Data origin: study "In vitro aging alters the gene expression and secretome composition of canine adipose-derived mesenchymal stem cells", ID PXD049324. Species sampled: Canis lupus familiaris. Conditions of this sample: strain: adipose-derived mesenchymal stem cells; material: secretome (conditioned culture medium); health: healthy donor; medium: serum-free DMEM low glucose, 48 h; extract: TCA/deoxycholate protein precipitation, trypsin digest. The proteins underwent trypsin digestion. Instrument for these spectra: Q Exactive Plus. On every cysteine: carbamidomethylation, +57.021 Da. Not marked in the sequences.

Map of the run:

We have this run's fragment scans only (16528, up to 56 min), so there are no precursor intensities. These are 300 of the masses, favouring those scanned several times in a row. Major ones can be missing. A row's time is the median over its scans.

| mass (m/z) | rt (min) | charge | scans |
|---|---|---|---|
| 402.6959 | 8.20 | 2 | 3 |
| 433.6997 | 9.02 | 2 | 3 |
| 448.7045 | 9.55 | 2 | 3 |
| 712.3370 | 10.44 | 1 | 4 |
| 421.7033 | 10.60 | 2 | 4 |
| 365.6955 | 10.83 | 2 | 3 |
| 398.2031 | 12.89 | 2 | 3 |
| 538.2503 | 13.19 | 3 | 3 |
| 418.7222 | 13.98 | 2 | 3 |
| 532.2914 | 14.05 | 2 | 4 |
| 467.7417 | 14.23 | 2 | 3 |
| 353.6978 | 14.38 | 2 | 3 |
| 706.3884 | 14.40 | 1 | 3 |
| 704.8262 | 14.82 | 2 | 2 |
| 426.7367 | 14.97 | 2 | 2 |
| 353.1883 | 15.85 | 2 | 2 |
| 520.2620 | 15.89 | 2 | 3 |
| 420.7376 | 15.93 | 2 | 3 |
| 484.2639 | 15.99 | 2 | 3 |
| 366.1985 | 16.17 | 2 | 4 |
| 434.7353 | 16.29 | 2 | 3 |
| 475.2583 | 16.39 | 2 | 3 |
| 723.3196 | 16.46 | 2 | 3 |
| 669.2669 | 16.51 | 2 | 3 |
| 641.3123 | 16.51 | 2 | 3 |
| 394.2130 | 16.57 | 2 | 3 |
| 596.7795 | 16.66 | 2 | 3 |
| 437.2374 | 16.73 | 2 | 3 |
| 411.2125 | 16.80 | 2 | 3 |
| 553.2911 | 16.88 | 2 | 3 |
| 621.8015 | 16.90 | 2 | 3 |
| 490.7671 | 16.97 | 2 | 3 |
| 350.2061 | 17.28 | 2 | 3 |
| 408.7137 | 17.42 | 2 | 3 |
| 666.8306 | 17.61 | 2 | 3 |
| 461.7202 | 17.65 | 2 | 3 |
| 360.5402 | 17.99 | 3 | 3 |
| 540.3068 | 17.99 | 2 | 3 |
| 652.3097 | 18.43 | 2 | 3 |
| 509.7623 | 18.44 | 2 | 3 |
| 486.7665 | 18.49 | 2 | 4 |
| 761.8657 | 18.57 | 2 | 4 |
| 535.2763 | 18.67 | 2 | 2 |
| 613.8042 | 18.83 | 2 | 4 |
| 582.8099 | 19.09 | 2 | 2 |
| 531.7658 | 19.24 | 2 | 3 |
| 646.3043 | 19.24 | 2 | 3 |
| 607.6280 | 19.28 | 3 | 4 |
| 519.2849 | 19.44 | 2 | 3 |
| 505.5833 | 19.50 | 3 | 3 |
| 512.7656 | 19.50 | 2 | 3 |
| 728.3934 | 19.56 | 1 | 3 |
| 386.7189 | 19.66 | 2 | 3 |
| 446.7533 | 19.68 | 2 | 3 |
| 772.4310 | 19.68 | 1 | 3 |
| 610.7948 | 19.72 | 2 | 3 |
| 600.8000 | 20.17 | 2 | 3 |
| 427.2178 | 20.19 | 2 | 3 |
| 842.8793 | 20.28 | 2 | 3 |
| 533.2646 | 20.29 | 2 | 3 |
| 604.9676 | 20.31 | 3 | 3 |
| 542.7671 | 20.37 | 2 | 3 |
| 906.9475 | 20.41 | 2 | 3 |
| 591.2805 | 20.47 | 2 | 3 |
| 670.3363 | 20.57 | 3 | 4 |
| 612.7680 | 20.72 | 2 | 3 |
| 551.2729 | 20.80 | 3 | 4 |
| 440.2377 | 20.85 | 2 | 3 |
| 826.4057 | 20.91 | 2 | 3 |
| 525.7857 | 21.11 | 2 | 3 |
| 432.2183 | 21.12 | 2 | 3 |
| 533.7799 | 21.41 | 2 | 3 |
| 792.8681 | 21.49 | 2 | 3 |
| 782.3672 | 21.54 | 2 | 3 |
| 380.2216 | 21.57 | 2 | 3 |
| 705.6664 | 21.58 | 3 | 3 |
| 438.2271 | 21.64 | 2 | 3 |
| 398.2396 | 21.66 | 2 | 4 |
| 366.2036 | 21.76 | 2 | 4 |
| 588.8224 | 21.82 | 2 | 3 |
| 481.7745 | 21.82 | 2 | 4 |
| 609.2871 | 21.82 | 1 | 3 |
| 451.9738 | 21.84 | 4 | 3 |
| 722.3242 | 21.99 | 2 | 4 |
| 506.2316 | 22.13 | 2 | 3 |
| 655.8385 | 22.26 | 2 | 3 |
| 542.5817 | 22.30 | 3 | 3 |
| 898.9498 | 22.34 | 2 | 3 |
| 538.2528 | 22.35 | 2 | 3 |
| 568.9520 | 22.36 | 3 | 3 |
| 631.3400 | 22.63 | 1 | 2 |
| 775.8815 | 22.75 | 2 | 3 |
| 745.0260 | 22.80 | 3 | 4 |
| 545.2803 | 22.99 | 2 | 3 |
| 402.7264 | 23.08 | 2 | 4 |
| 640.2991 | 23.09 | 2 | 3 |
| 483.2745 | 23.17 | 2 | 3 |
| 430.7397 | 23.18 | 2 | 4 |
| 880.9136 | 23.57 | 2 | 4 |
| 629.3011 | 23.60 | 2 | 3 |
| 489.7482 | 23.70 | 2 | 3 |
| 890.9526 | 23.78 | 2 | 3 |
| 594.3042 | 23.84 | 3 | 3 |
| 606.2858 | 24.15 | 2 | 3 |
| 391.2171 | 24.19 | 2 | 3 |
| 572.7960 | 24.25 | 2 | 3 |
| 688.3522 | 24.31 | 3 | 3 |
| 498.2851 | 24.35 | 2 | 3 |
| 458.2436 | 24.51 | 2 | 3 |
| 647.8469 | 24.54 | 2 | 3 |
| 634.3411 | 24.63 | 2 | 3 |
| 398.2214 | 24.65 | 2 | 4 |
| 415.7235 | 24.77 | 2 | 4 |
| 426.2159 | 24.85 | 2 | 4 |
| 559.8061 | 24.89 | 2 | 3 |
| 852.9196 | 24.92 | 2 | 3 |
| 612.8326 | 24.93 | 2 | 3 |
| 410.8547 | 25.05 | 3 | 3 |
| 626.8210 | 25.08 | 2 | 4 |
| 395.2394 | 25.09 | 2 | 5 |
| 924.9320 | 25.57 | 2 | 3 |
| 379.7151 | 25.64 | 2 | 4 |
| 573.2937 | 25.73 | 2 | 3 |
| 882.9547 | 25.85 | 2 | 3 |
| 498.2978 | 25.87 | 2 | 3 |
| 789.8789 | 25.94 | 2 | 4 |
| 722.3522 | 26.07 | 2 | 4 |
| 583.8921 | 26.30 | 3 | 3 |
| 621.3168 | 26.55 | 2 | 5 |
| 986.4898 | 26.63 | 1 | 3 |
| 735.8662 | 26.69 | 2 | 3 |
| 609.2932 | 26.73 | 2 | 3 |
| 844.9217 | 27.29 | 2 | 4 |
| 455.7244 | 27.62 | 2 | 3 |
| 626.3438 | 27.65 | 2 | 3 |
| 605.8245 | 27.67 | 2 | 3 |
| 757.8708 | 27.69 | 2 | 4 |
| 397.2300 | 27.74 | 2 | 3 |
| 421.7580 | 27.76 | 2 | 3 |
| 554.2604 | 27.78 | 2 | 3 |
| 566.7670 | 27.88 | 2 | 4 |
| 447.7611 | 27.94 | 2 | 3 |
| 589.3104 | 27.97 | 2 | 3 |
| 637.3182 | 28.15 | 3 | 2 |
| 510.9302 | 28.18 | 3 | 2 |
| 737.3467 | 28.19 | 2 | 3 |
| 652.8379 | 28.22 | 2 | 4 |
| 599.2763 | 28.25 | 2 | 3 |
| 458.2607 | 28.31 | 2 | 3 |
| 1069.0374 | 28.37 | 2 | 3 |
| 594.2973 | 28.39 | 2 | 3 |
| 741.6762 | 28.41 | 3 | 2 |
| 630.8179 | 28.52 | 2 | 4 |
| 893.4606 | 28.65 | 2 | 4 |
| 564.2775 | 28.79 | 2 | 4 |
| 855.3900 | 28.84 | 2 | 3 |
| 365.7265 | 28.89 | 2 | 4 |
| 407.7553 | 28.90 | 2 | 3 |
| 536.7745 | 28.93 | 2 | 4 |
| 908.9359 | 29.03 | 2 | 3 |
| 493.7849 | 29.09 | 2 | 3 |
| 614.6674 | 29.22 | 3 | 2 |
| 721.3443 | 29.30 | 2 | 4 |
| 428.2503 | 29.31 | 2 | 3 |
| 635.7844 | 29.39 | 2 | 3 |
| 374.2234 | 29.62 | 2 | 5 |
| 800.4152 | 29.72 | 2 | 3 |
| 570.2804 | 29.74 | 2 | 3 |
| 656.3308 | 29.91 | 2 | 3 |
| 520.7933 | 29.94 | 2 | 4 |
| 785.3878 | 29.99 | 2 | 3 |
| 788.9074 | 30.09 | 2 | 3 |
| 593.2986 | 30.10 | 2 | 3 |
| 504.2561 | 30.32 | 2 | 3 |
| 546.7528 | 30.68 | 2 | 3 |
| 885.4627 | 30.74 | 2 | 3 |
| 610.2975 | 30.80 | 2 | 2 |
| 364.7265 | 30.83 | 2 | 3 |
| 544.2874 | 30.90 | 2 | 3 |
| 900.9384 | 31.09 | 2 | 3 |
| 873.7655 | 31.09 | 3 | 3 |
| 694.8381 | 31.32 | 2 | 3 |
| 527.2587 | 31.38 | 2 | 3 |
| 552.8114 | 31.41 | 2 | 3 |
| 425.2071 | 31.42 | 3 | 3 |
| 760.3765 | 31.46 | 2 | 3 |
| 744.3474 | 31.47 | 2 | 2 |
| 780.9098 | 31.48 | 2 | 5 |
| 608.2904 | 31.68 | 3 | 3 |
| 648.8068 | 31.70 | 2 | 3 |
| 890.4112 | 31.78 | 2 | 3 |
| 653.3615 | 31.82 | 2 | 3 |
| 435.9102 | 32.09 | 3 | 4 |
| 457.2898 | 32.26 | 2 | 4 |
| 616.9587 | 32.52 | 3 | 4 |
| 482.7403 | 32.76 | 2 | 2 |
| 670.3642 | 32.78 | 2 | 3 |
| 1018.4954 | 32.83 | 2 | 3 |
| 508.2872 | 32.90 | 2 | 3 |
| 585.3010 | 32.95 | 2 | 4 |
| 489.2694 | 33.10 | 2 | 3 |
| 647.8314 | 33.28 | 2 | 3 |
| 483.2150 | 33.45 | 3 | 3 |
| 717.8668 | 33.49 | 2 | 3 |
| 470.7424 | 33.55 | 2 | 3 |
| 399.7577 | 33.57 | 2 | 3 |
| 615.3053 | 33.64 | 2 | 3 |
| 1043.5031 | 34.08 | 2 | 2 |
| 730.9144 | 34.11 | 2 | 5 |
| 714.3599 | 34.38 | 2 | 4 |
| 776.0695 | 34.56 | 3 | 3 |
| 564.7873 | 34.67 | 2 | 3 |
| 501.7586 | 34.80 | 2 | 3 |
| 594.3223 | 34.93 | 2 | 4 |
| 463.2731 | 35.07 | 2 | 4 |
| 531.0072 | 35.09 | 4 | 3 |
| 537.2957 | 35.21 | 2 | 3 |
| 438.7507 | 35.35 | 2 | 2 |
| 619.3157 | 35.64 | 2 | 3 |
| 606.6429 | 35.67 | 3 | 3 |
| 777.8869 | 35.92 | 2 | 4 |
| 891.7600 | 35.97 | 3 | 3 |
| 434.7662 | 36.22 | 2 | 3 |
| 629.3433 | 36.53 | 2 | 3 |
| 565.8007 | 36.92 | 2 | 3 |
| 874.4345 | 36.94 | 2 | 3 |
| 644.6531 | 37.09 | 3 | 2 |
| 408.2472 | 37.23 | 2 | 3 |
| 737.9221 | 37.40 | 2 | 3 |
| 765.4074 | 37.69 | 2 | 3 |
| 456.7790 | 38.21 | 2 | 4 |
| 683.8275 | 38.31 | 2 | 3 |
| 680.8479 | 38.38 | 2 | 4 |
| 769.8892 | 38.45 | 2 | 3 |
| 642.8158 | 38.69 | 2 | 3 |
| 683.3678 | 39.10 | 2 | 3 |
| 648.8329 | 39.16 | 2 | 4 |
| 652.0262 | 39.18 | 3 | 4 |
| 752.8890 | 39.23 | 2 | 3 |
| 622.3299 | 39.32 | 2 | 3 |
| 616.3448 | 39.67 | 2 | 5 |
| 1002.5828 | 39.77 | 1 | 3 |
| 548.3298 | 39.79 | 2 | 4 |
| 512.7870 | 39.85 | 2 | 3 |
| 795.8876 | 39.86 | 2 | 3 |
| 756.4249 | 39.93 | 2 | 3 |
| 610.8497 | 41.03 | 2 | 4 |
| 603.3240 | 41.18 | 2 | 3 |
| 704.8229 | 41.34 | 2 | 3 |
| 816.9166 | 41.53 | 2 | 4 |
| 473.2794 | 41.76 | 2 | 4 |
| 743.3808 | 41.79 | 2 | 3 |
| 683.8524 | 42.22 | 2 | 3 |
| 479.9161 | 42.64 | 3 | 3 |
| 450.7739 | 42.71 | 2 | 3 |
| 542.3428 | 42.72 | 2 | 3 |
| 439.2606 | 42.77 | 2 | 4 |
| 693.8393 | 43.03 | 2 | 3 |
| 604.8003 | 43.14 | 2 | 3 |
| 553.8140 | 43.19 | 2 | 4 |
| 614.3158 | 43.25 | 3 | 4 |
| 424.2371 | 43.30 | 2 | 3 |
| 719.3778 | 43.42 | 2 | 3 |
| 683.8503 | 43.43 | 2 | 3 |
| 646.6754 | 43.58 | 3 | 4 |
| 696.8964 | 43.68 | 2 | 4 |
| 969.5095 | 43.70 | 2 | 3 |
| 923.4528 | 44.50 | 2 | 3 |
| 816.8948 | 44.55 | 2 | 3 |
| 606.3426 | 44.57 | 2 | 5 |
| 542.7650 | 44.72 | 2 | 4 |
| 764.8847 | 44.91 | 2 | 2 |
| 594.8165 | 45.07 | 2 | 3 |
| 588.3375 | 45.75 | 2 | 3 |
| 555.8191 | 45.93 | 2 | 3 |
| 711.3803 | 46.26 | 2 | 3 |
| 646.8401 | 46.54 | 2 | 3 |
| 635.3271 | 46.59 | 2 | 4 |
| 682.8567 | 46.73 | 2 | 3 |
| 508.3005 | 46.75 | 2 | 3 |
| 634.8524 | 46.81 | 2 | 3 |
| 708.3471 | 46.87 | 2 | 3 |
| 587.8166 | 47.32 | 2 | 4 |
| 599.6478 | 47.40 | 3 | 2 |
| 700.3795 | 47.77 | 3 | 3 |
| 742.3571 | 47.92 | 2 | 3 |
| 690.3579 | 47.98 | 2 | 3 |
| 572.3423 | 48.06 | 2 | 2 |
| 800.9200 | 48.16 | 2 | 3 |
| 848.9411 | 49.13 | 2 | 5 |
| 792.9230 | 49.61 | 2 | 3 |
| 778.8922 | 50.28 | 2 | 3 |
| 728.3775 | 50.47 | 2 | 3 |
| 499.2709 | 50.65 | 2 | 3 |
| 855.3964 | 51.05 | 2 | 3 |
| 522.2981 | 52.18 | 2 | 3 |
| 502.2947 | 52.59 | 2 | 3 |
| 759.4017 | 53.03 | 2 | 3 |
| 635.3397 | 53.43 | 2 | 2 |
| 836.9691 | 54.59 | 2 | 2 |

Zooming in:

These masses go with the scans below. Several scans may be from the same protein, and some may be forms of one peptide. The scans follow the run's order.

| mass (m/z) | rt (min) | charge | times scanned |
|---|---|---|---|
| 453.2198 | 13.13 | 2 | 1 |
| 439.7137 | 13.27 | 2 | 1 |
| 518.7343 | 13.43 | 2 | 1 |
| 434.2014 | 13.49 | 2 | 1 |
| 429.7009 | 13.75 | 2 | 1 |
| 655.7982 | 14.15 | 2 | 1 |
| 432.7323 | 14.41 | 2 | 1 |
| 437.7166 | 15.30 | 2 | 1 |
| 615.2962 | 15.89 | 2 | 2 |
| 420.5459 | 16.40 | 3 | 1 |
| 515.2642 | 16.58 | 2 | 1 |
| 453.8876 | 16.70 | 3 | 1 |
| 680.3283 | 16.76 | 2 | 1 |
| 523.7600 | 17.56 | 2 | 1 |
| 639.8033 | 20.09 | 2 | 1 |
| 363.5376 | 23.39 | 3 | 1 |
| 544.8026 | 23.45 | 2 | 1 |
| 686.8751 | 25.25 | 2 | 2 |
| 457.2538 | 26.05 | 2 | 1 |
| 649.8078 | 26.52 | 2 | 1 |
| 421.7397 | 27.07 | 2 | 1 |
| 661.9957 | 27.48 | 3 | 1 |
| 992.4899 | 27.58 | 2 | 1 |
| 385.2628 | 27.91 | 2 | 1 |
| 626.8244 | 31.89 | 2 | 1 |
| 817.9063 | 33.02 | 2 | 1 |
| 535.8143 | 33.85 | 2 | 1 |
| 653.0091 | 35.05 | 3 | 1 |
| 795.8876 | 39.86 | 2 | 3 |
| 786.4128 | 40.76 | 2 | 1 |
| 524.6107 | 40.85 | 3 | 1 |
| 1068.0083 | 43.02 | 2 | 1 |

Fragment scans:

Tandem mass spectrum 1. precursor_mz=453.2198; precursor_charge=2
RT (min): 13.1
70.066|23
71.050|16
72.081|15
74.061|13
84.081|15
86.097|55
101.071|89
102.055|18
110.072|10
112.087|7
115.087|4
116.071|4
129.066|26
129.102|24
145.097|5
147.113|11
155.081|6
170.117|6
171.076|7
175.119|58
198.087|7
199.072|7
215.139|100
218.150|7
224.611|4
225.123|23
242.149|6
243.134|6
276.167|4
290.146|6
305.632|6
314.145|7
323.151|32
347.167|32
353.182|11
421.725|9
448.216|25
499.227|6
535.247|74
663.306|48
Identified fragments: 215.139 a2, 101.071 imm. Q, 535.247 y5, 175.119 y1, 86.097 imm. L/I, 663.306 y6, 323.151 y6-H2O++, 347.167 y3, 448.216 y4, 225.123 b2-H2O, 102.055 a1, 74.061 imm. T, 353.182 b3-H2O, 112.087 imm. R-NH3, 243.134 b2, 290.146 y2, 242.149 int(IQ), 224.611 y4++
Best match: EIQSTGDR (prob. 0.99)

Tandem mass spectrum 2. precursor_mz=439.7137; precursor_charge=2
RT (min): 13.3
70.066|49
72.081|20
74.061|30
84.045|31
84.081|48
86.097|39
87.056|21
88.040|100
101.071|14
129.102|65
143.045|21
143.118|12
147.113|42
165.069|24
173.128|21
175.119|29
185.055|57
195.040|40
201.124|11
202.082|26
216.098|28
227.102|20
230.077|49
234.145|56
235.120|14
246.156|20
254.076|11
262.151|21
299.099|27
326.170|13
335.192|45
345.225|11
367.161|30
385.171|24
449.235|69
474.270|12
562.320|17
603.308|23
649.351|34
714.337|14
Identified fragments: 88.040 a1, 449.235 y4, 129.102 y1-H2O, 234.145 y2, 230.077 b2, 84.081 imm. K-NH3, 335.192 y3, 147.113 y1, 86.097 imm. L/I, 649.351 y6, 74.061 imm. T, 216.098 int(NT), 299.099 b3-H2O, 202.082 a2, 87.056 imm. N, 173.128 int(SI-CO), 562.320 y5, 201.124 int(SI)
Best match: DNSINTSK (prob. 0.99)

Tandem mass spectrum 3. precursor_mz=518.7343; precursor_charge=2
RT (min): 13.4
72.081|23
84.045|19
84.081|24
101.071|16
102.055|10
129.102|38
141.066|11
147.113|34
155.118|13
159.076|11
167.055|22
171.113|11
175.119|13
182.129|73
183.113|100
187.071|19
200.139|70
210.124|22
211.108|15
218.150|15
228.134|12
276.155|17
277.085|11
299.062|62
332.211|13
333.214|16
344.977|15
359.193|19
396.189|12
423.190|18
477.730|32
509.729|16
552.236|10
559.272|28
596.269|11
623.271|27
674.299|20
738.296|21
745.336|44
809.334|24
Identified fragments: 200.139 a2, 745.336 y7-CH4SO, 129.102 y1-H2O, 147.113 y1, 559.272 y5-CH4SO, 623.271 y5, 809.334 y7, 84.081 imm. K-NH3, 72.081 imm. V, 210.124 b2-H2O, 738.296 y6, 674.299 y6-CH4SO, 84.045 imm. E-H2O, 359.193 y3-CH4SO, 423.190 y3, 276.155 y2, 101.071 a1, 509.729 p-H2O++, 211.108 b2-NH3, 396.189 b4-H2O, 228.134 b2, 596.269 b6-H2O, 102.055 imm. E, 552.236 y4
Best match: QVADAEM(+15.99)EK (prob. 0.99)

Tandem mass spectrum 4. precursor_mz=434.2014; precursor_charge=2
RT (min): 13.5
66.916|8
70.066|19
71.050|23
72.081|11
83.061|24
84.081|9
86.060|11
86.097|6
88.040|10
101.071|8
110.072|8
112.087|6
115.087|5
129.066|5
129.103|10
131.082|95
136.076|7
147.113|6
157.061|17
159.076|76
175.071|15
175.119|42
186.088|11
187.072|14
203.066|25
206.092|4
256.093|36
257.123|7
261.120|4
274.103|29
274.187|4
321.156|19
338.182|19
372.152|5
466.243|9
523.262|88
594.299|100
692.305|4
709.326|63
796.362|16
Identified fragments: 594.299 y5, 131.082 a2, 523.262 y4, 159.076 b2, 709.326 y6, 175.119 y1, 256.093 b3-H2O, 274.103 b3, 203.066 int(SD), 321.156 y2-NH3, 338.182 y2, 796.362 y7, 175.071 int(SD-CO), 187.072 int(DA), 186.088 int(GQ), 88.040 imm. D, 466.243 y3, 101.071 imm. Q, 257.123 int(AGQ), 136.076 imm. Y, 112.087 imm. R-NH3, 129.066 int(AG), 372.152 int(DAGQ), 692.305 y6-NH3
Best match: ASDAGQYR (prob. 0.99)

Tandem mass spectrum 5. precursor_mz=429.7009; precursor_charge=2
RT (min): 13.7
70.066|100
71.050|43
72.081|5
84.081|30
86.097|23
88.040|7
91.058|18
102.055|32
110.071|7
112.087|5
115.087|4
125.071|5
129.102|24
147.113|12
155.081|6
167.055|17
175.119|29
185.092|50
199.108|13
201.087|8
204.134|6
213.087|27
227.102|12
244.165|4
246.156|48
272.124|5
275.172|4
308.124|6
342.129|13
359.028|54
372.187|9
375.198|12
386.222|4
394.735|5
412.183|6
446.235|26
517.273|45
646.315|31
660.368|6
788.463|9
Identified fragments: 70.066 imm. P, 185.092 a2, 246.156 y2, 517.273 y5, 102.055 imm. E, 646.315 y6, 175.119 y1, 213.087 b2, 446.235 y4, 342.129 b3, 199.108 int(PE-CO), 227.102 int(PE), 375.198 y3, 372.187 y7++, 201.087 int(EA), 88.040 a1, 112.087 imm. R-NH3, 272.124 int(EAA)
Best match: DPEAAEAR (prob. 0.99)

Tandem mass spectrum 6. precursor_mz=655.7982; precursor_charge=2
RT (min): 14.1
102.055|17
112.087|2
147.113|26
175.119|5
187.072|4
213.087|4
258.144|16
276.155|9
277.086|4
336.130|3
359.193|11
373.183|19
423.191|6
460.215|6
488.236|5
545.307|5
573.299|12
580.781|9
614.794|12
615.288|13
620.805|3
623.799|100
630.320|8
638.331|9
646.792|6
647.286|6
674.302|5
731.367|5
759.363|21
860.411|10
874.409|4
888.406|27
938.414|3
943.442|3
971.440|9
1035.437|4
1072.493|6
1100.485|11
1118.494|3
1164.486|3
Identified fragments: 623.799 p-CH4SO++, 888.406 b8, 147.113 y1, 759.363 b7, 373.183 b3, 102.055 imm. E, 258.144 y2-H2O, 573.299 b5, 1100.485 b10-CH4SO, 359.193 y3-CH4SO, 860.411 a8, 971.440 b9-CH4SO, 276.155 y2, 630.320 b6, 423.191 y3, 460.215 b4, 647.286 p-NH3++, 646.792 p-H2O++, 731.367 a7, 488.236 y4-CH4SO, 545.307 a5, 674.302 y6-CH4SO, 1035.437 b9, 874.409 y8-CH4SO, 1164.486 b10, 938.414 y8, 112.087 imm. R-NH3
Best match: RTDSIGEEM(+15.99)EK (prob. 0.99)

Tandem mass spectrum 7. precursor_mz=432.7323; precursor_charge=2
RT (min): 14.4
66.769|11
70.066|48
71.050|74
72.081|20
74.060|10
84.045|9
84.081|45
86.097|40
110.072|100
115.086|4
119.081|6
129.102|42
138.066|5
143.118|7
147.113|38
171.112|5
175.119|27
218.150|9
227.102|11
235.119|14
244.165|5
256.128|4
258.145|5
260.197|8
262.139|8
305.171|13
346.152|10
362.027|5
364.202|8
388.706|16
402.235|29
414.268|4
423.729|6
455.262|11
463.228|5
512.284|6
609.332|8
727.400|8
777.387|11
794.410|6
Identified fragments: 110.072 imm. H, 70.066 imm. P, 84.081 imm. K-NH3, 129.102 y1-H2O, 147.113 y1, 402.235 y4, 72.081 imm. V, 235.119 b2, 227.102 int(PE), 346.152 b3-H2O, 218.150 y2, 84.045 imm. E-H2O, 727.400 y7, 364.202 y7++, 423.729 p-H2O++, 463.228 b4, 256.128 int(PSA)
Best match: HPEVPSAK (prob. 0.99)

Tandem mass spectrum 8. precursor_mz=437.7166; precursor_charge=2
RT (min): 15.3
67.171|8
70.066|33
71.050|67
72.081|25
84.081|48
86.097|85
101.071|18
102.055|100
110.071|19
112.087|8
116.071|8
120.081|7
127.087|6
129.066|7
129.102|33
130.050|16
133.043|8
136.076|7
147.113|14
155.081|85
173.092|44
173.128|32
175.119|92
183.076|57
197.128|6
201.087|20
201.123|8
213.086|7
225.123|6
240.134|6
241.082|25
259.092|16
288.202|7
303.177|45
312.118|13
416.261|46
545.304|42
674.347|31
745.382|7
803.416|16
Identified fragments: 102.055 a1, 175.119 y1, 86.097 imm. L/I, 183.076 b2-H2O, 416.261 y3, 303.177 y2, 173.092 a2, 545.304 y4, 674.347 y5, 241.082 int(EE-H2O), 201.087 b2, 101.071 imm. Q, 259.092 int(EE), 312.118 b3-H2O, 112.087 imm. R-NH3, 745.382 y6
Best match: EAEELQR (prob. 0.99)

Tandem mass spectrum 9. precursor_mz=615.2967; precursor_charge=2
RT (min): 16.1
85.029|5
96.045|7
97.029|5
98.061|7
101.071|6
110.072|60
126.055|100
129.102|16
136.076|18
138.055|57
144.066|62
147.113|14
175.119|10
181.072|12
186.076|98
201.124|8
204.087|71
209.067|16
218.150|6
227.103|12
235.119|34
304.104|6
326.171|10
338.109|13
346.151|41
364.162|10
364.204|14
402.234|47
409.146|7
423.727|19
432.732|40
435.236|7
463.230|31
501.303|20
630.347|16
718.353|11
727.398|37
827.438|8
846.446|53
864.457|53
Identified fragments: 186.076 HexNAc-H2O, 204.087 HexNAc, 144.066 HexNAc fragment, 110.072 imm. H, 138.055 HexNAc fragment, 864.457 Y0, 402.234 y4, 346.151 b3-H2O, 432.732 Y0++, 727.398 y7, 235.119 b2, 463.230 b4, 501.303 y5, 129.102 y1-H2O, 630.347 y6, 147.113 y1, 364.204 y7++, 227.103 int(PE), 718.353 b7, 326.171 int(PEV), 364.162 b3, 201.124 y2-NH3, 435.236 a4, 218.150 y2
Best match: HPEVPS(+365.13)AK (prob. 0.90)

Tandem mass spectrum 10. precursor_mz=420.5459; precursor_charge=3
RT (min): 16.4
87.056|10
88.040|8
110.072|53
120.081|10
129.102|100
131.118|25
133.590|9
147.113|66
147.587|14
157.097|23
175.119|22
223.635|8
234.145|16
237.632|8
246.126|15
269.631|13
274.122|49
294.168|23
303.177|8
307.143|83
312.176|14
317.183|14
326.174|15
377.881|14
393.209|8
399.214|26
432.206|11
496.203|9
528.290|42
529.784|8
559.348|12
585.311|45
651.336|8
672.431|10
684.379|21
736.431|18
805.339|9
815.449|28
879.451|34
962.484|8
Identified fragments: 129.102 y1-H2O, 147.113 y1, 110.072 imm. H, 879.451 b7, 815.449 b7-CH4SO, 399.214 p-CH4SO+++, 294.168 b2, 234.145 y2, 326.174 b5++, 317.183 y3-CH4SO, 147.587 b2++, 269.631 b4++, 432.206 y4-CH4SO, 496.203 y4, 962.484 b8-CH4SO, 651.336 b5, 88.040 imm. D
Best match: HRPM(+15.99)LIDM(+15.99)SK (prob. 0.99)
Likely also present: GVVGPQGAR [z=2] - 157.097 b2, 175.119 y1, 303.177 y3, 528.290 y5, 585.311 y6, 684.379 y7

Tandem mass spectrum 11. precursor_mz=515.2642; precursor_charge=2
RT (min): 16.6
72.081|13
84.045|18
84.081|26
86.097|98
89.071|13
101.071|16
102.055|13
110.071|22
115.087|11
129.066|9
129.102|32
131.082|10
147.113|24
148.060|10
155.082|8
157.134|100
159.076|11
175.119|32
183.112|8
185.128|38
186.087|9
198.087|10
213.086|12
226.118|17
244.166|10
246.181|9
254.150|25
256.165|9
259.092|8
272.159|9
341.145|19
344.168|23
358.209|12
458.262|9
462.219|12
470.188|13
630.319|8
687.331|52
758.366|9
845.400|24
Identified fragments: 157.134 a2, 86.097 imm. L/I, 687.331 y6, 185.128 b2, 129.102 y1-H2O, 84.081 imm. K-NH3, 254.150 b3-H2O, 845.400 y8, 147.113 y1, 344.168 y6++, 341.145 int(PQD), 84.045 imm. E-H2O, 226.118 int(PQ), 101.071 imm. Q, 470.188 int(PQDE), 102.055 imm. E, 462.219 y4, 159.076 int(SA), 131.082 int(SA-CO), 244.166 a3, 758.366 y7, 272.159 b3
Best match: ALSAPQDEAK (prob. 0.99)

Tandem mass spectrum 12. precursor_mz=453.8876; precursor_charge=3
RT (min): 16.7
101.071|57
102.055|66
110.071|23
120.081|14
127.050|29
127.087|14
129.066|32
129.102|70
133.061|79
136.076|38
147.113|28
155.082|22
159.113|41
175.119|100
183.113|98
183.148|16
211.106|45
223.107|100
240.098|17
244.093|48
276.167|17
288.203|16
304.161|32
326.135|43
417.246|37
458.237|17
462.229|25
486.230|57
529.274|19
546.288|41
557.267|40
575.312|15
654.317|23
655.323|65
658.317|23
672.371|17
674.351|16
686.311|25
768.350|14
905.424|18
Identified fragments: 175.119 y1, 102.055 imm. E, 101.071 imm. Q, 486.230 b4, 546.288 y4, 557.267 b5, 417.246 y3, 304.161 y2, 686.311 b6, 658.317 a6, 529.274 a5, 458.237 a4, 674.351 y5
Best match: AREEAEQELER (prob. 0.99)

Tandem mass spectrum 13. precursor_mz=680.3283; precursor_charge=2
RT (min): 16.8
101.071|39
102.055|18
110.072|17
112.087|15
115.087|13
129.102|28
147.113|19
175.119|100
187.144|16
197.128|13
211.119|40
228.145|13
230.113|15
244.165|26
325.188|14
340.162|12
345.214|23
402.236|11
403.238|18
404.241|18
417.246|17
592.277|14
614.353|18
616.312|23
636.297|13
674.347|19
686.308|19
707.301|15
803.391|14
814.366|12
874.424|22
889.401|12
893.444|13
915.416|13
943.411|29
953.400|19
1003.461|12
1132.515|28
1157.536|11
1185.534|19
The same neutral mass as scan 12, in a different charge state and at about the same time. Recurring here: scan 12's b6, y1, y3 and y5.
Identified fragments: 175.119 y1, 211.119 b2-NH3, 101.071 imm. Q, 943.411 b8, 1132.515 y9, 874.424 y7, 686.308 b6, 674.347 y5, 1185.534 b10, 102.055 imm. E, 417.246 y3, 112.087 imm. R-NH3, 803.391 y6, 228.145 b2, 636.297 y10-NH3++, 915.416 a8, 340.162 b3-NH3, 1003.461 y8, 814.366 b7, 1157.536 a10
Best match: AREEAEQELER (prob. 0.99)

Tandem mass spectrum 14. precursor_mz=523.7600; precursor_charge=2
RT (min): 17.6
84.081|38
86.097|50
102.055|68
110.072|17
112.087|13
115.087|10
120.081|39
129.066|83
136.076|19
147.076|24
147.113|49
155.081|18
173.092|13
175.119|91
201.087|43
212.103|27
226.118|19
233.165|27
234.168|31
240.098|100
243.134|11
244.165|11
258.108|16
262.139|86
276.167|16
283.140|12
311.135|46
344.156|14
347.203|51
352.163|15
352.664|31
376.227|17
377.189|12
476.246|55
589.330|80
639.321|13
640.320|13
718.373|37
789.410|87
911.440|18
Identified fragments: 240.098 b2-H2O, 175.119 y1, 789.410 y7, 589.330 y5, 102.055 a1, 476.246 y4, 347.203 y3, 86.097 imm. L/I, 311.135 b3-H2O, 201.087 int(AE), 718.373 y6, 155.081 int(AT-H2O), 276.167 y2, 258.108 b2, 173.092 int(AT), 112.087 imm. R-NH3, 243.134 int(EL)
Best match: EQAELEATR (prob. 0.99)

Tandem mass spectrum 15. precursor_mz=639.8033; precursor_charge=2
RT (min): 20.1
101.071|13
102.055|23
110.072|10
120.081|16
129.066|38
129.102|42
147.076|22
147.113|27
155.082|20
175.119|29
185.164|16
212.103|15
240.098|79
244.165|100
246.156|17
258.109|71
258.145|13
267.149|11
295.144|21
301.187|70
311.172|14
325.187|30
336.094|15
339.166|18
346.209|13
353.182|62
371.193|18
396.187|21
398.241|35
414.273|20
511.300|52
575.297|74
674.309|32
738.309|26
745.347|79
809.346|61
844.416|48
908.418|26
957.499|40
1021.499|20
Identified fragments: 745.347 y7-CH4SO, 240.098 b2-H2O, 258.109 b2, 353.182 b3-H2O, 809.346 y7, 844.416 y8-CH4SO, 957.499 y9-CH4SO, 674.309 y6-CH4SO, 175.119 y1, 738.309 y6, 908.418 y8, 102.055 a1, 1021.499 y9, 371.193 b3, 246.156 y2, 258.145 int(VAS), 101.071 imm. Q
Best match: EQLVASM(+15.99)EEAR (prob. 0.99)

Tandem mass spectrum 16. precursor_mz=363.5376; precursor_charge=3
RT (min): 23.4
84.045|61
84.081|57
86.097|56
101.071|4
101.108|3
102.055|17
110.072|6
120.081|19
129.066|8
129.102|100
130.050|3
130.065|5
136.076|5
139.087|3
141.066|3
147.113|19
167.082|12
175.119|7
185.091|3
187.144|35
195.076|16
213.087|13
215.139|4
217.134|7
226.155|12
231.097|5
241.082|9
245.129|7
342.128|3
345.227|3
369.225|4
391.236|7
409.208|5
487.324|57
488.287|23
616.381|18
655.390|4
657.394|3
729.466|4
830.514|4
Identified fragments: 129.102 y1-H2O, 84.045 imm. E-H2O, 84.081 imm. K-NH3, 86.097 imm. L/I, 488.287 y4, 147.113 y1, 120.081 imm. F, 616.381 y5, 102.055 a1, 226.155 y2-H2O, 241.082 b2-H2O, 391.236 y3, 231.097 a2, 830.514 y7, 729.466 y6, 101.108 imm. K, 342.128 b3-H2O
Best match: EETIKPFPK (prob. 0.99)

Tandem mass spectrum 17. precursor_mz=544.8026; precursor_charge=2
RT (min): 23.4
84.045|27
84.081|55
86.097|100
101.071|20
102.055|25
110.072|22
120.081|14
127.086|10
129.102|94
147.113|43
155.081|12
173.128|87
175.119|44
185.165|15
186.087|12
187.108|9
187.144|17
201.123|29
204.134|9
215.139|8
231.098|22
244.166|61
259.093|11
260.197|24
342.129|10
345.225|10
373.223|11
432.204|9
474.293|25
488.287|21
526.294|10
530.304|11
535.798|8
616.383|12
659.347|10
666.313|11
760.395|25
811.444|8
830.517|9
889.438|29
Same neutral mass as scan 16, at another charge and at about the same time. The peaks in common include that scan's y1, y4, y5 and y7.
Identified fragments: 86.097 imm. L/I, 129.102 y1-H2O, 244.166 y2, 84.081 imm. K-NH3, 147.113 y1, 84.045 imm. E-H2O, 102.055 a1, 231.098 a2, 488.287 y4, 120.081 imm. F, 616.383 y5, 259.093 b2, 373.223 y3-H2O, 342.129 b3-H2O, 830.517 y7, 535.798 p-H2O++
Best match: EETIKPFPK (prob. 0.99)
Likely also present: SLETENAGLR [z=2] - 175.119 y1, 201.123 b2, 345.225 y3, 530.304 y5, 659.347 y6, 760.395 y7, 889.438 y8

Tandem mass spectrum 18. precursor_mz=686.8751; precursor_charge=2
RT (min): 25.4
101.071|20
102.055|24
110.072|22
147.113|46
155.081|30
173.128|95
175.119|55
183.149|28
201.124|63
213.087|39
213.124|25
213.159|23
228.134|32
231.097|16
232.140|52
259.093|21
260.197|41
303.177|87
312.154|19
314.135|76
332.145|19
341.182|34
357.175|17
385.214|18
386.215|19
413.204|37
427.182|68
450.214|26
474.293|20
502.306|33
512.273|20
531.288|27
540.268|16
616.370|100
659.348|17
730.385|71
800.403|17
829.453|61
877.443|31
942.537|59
Identified fragments: 314.135 b3-H2O, 730.385 y7, 829.453 y8, 942.537 y9, 147.113 y1, 213.087 b2-H2O, 413.204 b4-H2O, 531.288 y5, 102.055 a1, 101.071 imm. Q, 332.145 b3, 659.348 y6, 231.097 b2
Best match: ETTVLVAQNGNVK (prob. 0.99)

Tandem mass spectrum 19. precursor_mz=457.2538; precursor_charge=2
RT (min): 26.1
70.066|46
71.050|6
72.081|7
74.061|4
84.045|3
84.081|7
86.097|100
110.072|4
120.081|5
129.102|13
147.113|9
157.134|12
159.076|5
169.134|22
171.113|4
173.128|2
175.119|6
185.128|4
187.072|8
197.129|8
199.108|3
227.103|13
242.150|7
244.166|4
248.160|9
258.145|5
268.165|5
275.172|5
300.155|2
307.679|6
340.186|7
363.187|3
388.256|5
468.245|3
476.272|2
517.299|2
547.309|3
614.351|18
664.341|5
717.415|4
Identified fragments: 86.097 imm. L/I, 70.066 imm. P, 614.351 y5, 129.102 y1-H2O, 227.103 int(PE), 147.113 y1, 187.072 b2, 242.150 int(IQ), 84.081 imm. K-NH3, 340.186 int(IPE), 307.679 y5++, 388.256 y3, 159.076 a2, 258.145 y2-NH3, 275.172 y2, 468.245 int(PEIQ), 84.045 imm. E-H2O, 199.108 int(PE-CO), 517.299 y4, 300.155 b3
Best match: ADIPEIQK (prob. 0.99)

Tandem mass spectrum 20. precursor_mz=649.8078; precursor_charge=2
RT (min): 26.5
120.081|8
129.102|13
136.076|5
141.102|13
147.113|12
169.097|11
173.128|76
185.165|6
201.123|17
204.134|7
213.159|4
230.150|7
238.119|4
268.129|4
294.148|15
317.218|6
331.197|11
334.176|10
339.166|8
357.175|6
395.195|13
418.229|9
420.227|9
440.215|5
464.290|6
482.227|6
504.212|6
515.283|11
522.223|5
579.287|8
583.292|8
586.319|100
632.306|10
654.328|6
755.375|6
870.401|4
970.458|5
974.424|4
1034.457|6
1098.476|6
Identified fragments: 173.128 a2, 201.123 b2, 129.102 y1-H2O, 147.113 y1, 420.227 y3, 583.292 y4, 755.375 y6, 654.328 y5, 136.076 imm. Y, 870.401 y7
Best match: SINNDTAYCIK (prob. 0.99)

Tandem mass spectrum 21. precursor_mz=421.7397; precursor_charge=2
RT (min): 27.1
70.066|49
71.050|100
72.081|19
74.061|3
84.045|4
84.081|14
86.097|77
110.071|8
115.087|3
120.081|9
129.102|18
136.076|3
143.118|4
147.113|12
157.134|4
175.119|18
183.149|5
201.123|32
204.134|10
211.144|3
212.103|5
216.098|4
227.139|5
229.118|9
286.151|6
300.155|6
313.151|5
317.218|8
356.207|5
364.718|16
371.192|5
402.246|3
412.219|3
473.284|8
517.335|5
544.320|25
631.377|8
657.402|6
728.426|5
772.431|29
Identified fragments: -
Best match: no peptide assigned

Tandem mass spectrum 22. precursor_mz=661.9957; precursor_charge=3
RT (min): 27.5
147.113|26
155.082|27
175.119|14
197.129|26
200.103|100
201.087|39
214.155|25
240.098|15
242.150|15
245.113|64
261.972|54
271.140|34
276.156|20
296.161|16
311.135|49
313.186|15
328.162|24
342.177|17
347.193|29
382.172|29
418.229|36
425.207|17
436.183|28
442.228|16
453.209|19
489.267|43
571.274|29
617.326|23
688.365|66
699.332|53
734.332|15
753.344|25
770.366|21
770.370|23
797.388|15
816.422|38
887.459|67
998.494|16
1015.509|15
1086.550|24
Identified fragments: 200.103 int(QA), 887.459 y9, 688.365 y7, 699.332 b6, 489.267 y5, 201.087 int(AE), 816.422 y8, 418.229 y4, 271.140 int(AQA), 347.193 y3, 571.274 b5, 147.113 y1, 214.155 a2, 753.344 b7-NH3, 328.162 int(QAQ), 1086.550 y11, 617.326 y6, 770.366 b7, 276.156 y2, 425.207 b4-NH3, 342.177 int(AQAA), 998.494 y10-NH3, 442.228 b4, 296.161 b3-NH3, 242.150 b2, 1015.509 y10, 313.186 b3
Best match: QLAEEQAQAQAQAQAAAEK (prob. 0.99)

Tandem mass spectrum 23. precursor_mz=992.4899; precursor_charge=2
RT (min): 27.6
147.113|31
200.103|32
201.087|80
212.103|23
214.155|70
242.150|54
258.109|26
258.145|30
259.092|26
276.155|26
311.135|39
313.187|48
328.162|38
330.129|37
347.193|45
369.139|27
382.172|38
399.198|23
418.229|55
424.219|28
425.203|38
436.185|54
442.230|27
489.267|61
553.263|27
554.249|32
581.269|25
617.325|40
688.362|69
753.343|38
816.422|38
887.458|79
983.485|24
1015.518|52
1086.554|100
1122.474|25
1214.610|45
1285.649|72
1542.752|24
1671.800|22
The same neutral mass as scan 22, in a different charge state and at about the same time. Shared peaks include that scan's y4, y5, y6, y7, y8, y9, y10 and y11.
Identified fragments: 1086.554 y11, 201.087 int(AE), 887.458 y9, 1285.649 y13, 214.155 a2, 688.362 y7, 489.267 y5, 418.229 y4, 242.150 b2, 1015.518 y10, 313.187 b3, 1214.610 y12, 347.193 y3, 617.325 y6, 753.343 b7-NH3, 425.203 b4-NH3, 816.422 y8, 328.162 int(QAQ), 330.129 int(AEE), 200.103 int(QA), 554.249 b5-NH3, 147.113 y1, 258.145 y2-H2O, 424.219 b4-H2O, 553.263 b5-H2O, 442.230 b4, 258.109 int(EQ), 276.155 y2, 259.092 int(EE), 983.485 p-H2O++, 1542.752 y15, 399.198 int(QAQA), 1671.800 y16
Best match: QLAEEQAQAQAQAQAAAEK (prob. 0.99)

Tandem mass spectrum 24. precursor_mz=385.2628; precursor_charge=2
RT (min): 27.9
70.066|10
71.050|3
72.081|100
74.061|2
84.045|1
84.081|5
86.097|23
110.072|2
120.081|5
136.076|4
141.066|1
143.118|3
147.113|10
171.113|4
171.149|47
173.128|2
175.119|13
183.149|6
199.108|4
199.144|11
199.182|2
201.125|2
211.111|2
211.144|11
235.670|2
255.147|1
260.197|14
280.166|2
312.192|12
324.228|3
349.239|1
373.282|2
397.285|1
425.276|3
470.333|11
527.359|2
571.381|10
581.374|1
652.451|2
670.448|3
Identified fragments: 72.081 imm. V, 171.149 a2, 86.097 imm. L/I, 260.197 y2, 312.192 int(TPI), 211.144 int(PI), 199.144 b2, 470.333 y4, 571.381 y5, 70.066 imm. P, 147.113 y1, 183.149 int(PI-CO), 84.081 imm. K-NH3, 199.108 int(TP), 171.113 int(TP-CO), 425.276 int(TPII), 324.228 int(PII), 670.448 y6, 74.061 imm. T, 235.670 y4++, 173.128 int(VT-CO), 373.282 y3, 201.125 int(VT)
Best match: VVTPIIK (prob. 0.99)

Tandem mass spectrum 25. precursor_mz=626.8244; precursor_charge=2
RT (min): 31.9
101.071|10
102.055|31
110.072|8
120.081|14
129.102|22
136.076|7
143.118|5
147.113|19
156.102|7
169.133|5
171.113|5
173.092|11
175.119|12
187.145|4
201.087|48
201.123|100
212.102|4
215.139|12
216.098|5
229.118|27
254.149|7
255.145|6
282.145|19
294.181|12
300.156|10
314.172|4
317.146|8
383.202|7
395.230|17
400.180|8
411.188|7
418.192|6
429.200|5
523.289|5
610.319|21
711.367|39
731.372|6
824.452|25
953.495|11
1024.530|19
Identified fragments: 201.123 a2, 201.087 int(AE), 711.367 y6, 102.055 a1, 229.118 b2, 824.452 y7, 129.102 y1-H2O, 610.319 y5, 147.113 y1, 1024.530 y9, 282.145 b3-H2O, 395.230 y3, 120.081 imm. F, 294.181 y2, 215.139 int(IT), 953.495 y8, 173.092 int(AE-CO), 101.071 imm. Q, 300.156 b3, 317.146 int(TSQ), 411.188 b4-H2O, 418.192 int(TSQT), 523.289 y4, 216.098 int(SQ), 143.118 int(VA-CO), 171.113 int(VA), 429.200 b4, 187.145 int(IT-CO), 314.172 int(AEI)
Best match: EVAEITSQTFK (prob. 0.99)

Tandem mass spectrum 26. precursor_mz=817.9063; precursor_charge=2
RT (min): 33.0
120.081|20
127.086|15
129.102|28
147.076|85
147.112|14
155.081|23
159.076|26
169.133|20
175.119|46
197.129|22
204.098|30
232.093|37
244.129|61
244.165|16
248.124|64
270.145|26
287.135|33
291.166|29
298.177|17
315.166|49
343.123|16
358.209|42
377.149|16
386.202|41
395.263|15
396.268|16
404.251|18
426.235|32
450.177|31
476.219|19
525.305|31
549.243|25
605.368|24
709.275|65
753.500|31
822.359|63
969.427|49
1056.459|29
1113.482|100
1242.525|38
Identified fragments: 147.076 y1, 248.124 y2, 244.129 b3, 315.166 b4, 358.209 a5, 386.202 b5, 426.235 int(PVTQ), 525.305 int(PVTQV), 476.219 int(QVTM(+15.99)), 298.177 int(PVT), 377.149 int(TM(+15.99)Q)
Best match: SGVAAPVTQVTM(+15.99)QTTQ (prob. 0.70); else SGVAAP(+15.99)VTQVTMQTTQ (prob. 0.15)
Localization is not certain.

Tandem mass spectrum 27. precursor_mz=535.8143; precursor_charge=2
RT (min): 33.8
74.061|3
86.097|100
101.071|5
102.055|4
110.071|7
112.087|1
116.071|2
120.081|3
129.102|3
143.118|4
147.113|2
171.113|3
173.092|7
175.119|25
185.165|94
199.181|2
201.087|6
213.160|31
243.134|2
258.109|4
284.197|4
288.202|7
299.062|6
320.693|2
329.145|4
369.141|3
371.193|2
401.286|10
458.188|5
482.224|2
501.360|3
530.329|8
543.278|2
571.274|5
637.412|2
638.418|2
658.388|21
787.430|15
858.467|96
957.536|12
Identified fragments: 86.097 imm. L/I, 858.467 y7, 185.165 a2, 213.160 b2, 175.119 y1, 658.388 y5, 787.430 y6, 957.536 y8, 401.286 y3, 530.329 y4, 288.202 y2, 173.092 int(AE-CO), 201.087 int(AE), 458.188 int(AEQE), 101.071 imm. Q, 102.055 imm. E, 258.109 int(EQ), 143.118 int(VA-CO), 284.197 b3, 329.145 int(AEQ), 171.113 int(VA), 320.693 y5-H2O++, 243.134 int(EL), 371.193 int(QEL), 112.087 imm. R-NH3
Best match: LVAEQELIR (prob. 0.99)

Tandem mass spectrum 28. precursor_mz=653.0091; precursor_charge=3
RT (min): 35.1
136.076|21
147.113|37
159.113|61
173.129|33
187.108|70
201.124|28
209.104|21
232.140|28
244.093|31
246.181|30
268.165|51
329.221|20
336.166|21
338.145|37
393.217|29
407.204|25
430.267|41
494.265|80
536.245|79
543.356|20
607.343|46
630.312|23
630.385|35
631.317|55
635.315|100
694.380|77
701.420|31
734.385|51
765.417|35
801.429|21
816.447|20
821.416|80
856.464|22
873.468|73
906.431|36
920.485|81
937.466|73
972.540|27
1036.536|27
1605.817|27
Identified fragments: 635.315 int(PTHAEV), 920.485 b9, 494.265 y4, 821.416 b8, 536.245 int(PTHAE), 694.380 y6, 873.468 y9-CH4SO, 937.466 y9, 187.108 b2, 159.113 a2, 268.165 b3-H2O, 607.343 y5, 430.267 y4-CH4SO, 338.145 int(HAE), 147.113 y1, 765.417 y7, 630.385 y6-CH4SO, 173.129 int(SL-CO), 701.420 y7-CH4SO, 244.093 int(GDA), 246.181 y2, 393.217 y3, 201.124 int(SL), 1036.536 y10, 972.540 y10-CH4SO, 407.204 int(PTHA), 209.104 int(HA), 336.166 int(PTH), 816.447 y8-CH4SO, 329.221 y3-CH4SO
Best match: VSVPTHAEVVGDASLTM(+15.99)VK as its M+1 isotope (prob. 0.99)

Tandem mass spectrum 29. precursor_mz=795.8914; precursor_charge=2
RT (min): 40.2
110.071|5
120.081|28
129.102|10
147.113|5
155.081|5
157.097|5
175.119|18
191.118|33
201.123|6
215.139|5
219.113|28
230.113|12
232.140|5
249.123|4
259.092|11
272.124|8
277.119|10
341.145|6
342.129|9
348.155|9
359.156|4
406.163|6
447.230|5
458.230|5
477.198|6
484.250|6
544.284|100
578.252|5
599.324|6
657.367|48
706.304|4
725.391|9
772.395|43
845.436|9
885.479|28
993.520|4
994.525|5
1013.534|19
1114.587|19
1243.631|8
Identified fragments: 544.284 y6, 657.367 y7, 772.395 y8, 191.118 a2, 885.479 y9, 219.113 b2, 120.081 imm. F, 1013.534 y10, 1114.587 y11, 175.119 y1, 230.113 int(TQ), 259.092 int(EE), 277.119 int(FE), 348.155 b3, 1243.631 y12, 341.145 int(ETQ-H2O), 406.163 int(FEE), 477.198 b4, 155.081 int(PG), 447.230 y5, 232.140 y2, 249.123 int(FE-CO), 706.304 b6, 359.156 int(ETQ)
Best match: AFEETQIDIPGSAGR (prob. 0.99)

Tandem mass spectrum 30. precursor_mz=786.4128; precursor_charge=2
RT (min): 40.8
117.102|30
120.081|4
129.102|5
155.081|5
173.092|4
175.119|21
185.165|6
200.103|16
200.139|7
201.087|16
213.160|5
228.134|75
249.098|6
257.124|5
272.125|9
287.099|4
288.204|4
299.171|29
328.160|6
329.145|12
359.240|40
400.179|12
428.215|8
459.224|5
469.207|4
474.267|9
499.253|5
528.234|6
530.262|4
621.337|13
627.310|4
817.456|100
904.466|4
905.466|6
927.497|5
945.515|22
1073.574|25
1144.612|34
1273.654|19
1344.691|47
Identified fragments: 817.456 y7, 228.134 b2, 1344.691 y12, 359.240 y3, 1144.612 y10, 299.171 b3, 1073.574 y9, 945.515 y8, 175.119 y1, 1273.654 y11, 200.103 int(QA), 201.087 int(AE), 621.337 y5, 329.145 int(QAE), 400.179 int(QAEA), 474.267 y4, 272.125 int(AEA), 428.215 b4, 200.139 a2, 328.160 int(AQQ), 499.253 b5, 459.224 int(PVFD), 257.124 int(QQ), 927.497 y8-H2O, 120.081 imm. F, 288.204 y2, 627.310 b6, 530.262 int(PVFDA), 173.092 int(AE-CO)
Best match: VQAEAQQPVFDALR (prob. 0.99)

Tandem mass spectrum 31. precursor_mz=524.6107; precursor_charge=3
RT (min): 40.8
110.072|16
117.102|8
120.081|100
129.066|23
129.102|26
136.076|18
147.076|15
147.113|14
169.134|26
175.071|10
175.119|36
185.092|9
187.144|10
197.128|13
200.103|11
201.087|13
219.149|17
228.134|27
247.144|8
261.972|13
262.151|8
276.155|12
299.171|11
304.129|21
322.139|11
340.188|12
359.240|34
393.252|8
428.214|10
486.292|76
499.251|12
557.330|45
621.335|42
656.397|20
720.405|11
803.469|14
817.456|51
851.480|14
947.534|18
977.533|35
Same neutral mass as scan 30, in a different charge state and at about the same time. Shared peaks include scan 30's b2, b3, b4, b5, y1, y3, y5 and y7.
Identified fragments: 120.081 imm. F, 817.456 y7, 621.335 y5, 175.119 y1, 359.240 y3, 228.134 b2, 499.251 b5, 299.171 b3, 720.405 y6, 428.214 b4
Best match: VQAEAQQPVFDALR (prob. 0.99)

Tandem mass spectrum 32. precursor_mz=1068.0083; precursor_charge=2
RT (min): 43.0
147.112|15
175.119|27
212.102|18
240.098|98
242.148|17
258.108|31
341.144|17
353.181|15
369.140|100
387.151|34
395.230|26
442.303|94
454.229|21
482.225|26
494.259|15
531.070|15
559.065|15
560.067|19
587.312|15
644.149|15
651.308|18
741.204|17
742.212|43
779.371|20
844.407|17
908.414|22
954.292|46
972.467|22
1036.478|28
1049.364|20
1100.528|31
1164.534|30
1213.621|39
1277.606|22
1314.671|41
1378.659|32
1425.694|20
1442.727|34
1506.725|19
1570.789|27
Identified fragments: 369.140 b3-H2O, 240.098 b2-H2O, 1314.671 y11-CH4SO, 1213.621 y10-CH4SO, 1442.727 y12-CH4SO, 387.151 b3, 1378.659 y11, 1100.528 y9-CH4SO, 258.108 b2, 1164.534 y9, 1036.478 y8, 1570.789 y13-CH4SO, 175.119 y1, 482.225 b4-H2O, 908.414 y7, 1277.606 y10, 779.371 y6, 1506.725 y12, 651.308 y5, 242.148 int(LQ), 587.312 y5-CH4SO
Best match: EQELQQTLQQEQSM(+15.99)LER as its M+1 isotope (prob. 0.99)

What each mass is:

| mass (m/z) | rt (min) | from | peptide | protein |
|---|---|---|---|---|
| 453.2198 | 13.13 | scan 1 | EIQSTGDR | PLEC |
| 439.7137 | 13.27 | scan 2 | DNSINTSK | VCAN |
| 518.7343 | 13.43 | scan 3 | QVADAEM(+15.99)EK | PLEC |
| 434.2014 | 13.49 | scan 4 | ASDAGQYR | VCAN |
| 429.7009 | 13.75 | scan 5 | DPEAAEAR | VCAN |
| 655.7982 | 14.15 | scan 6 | RTDSIGEEM(+15.99)EK | VCAN |
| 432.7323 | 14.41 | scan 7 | HPEVPSAK | VCAN |
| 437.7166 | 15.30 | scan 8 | EAEELQR | PLEC |
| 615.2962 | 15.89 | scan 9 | HPEVPS(+365.13)AK | VCAN |
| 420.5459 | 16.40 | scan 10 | HRPM(+15.99)LIDM(+15.99)SK | PLEC |
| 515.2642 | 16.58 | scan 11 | ALSAPQDEAK | PLEC |
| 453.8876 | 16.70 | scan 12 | AREEAEQELER | PLEC |
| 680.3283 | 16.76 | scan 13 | AREEAEQELER | PLEC |
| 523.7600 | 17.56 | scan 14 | EQAELEATR | PLEC |
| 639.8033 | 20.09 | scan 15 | EQLVASM(+15.99)EEAR | PLEC |
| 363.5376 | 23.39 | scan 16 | EETIKPFPK | VCAN |
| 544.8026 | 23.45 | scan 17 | EETIKPFPK | VCAN |
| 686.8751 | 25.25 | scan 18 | ETTVLVAQNGNVK | VCAN |
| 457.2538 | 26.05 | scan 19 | ADIPEIQK | VCAN |
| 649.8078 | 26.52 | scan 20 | SINNDTAYCIK | Endoribonuclease LACTB2 (A0A8C0MVT7) |
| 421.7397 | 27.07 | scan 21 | unknown | - |
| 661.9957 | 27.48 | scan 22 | QLAEEQAQAQAQAQAAAEK | PLEC |
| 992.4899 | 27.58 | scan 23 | QLAEEQAQAQAQAQAAAEK | PLEC |
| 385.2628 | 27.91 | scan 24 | VVTPIIK | VCAN |
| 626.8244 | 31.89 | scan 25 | EVAEITSQTFK | VCAN |
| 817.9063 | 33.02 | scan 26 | SGVAAPVTQVTM(+15.99)QTTQ (site uncertain) | PLEC |
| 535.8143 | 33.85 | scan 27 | LVAEQELIR | PLEC |
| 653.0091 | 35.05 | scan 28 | VSVPTHAEVVGDASLTM(+15.99)VK as its M+1 isotope | VCAN |
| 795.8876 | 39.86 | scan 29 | AFEETQIDIPGSAGR | PLEC |
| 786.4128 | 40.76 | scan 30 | VQAEAQQPVFDALR | PLEC |
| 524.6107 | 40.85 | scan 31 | VQAEAQQPVFDALR | PLEC |
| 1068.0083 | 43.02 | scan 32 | EQELQQTLQQEQSM(+15.99)LER as its M+1 isotope | PLEC |

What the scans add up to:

- Scans 1, 3, 8, 10, 11, 12, 13, 14, 15, 22, 23, 26, 27, 29, 30, 31 and 32: 14 peptides of Plectin (PLEC, A0A8I3MZG2). These scans cover residues 320-329, 614-629, 791-798, 1254-1267, 1506-1512, 1740-1750, 1826-1834, 2080-2088, 2179-2195, 2236-2254, 2278-2286, 2663-2673, 3287-3296 and 3683-3697 of its 4664 residues.
- Scans 2, 4, 5, 6, 7, 9, 16, 17, 18, 19, 24, 25 and 28: 11 peptides of Versican core protein (VCAN, A0A8P0NAS1). These scans cover residues 81-93, 102-120, 123-130, 455-462, 1434-1441, 1906-1916, 2173-2183, 2241-2256, 2481-2488 and 3380-3387 of its 3401 residues.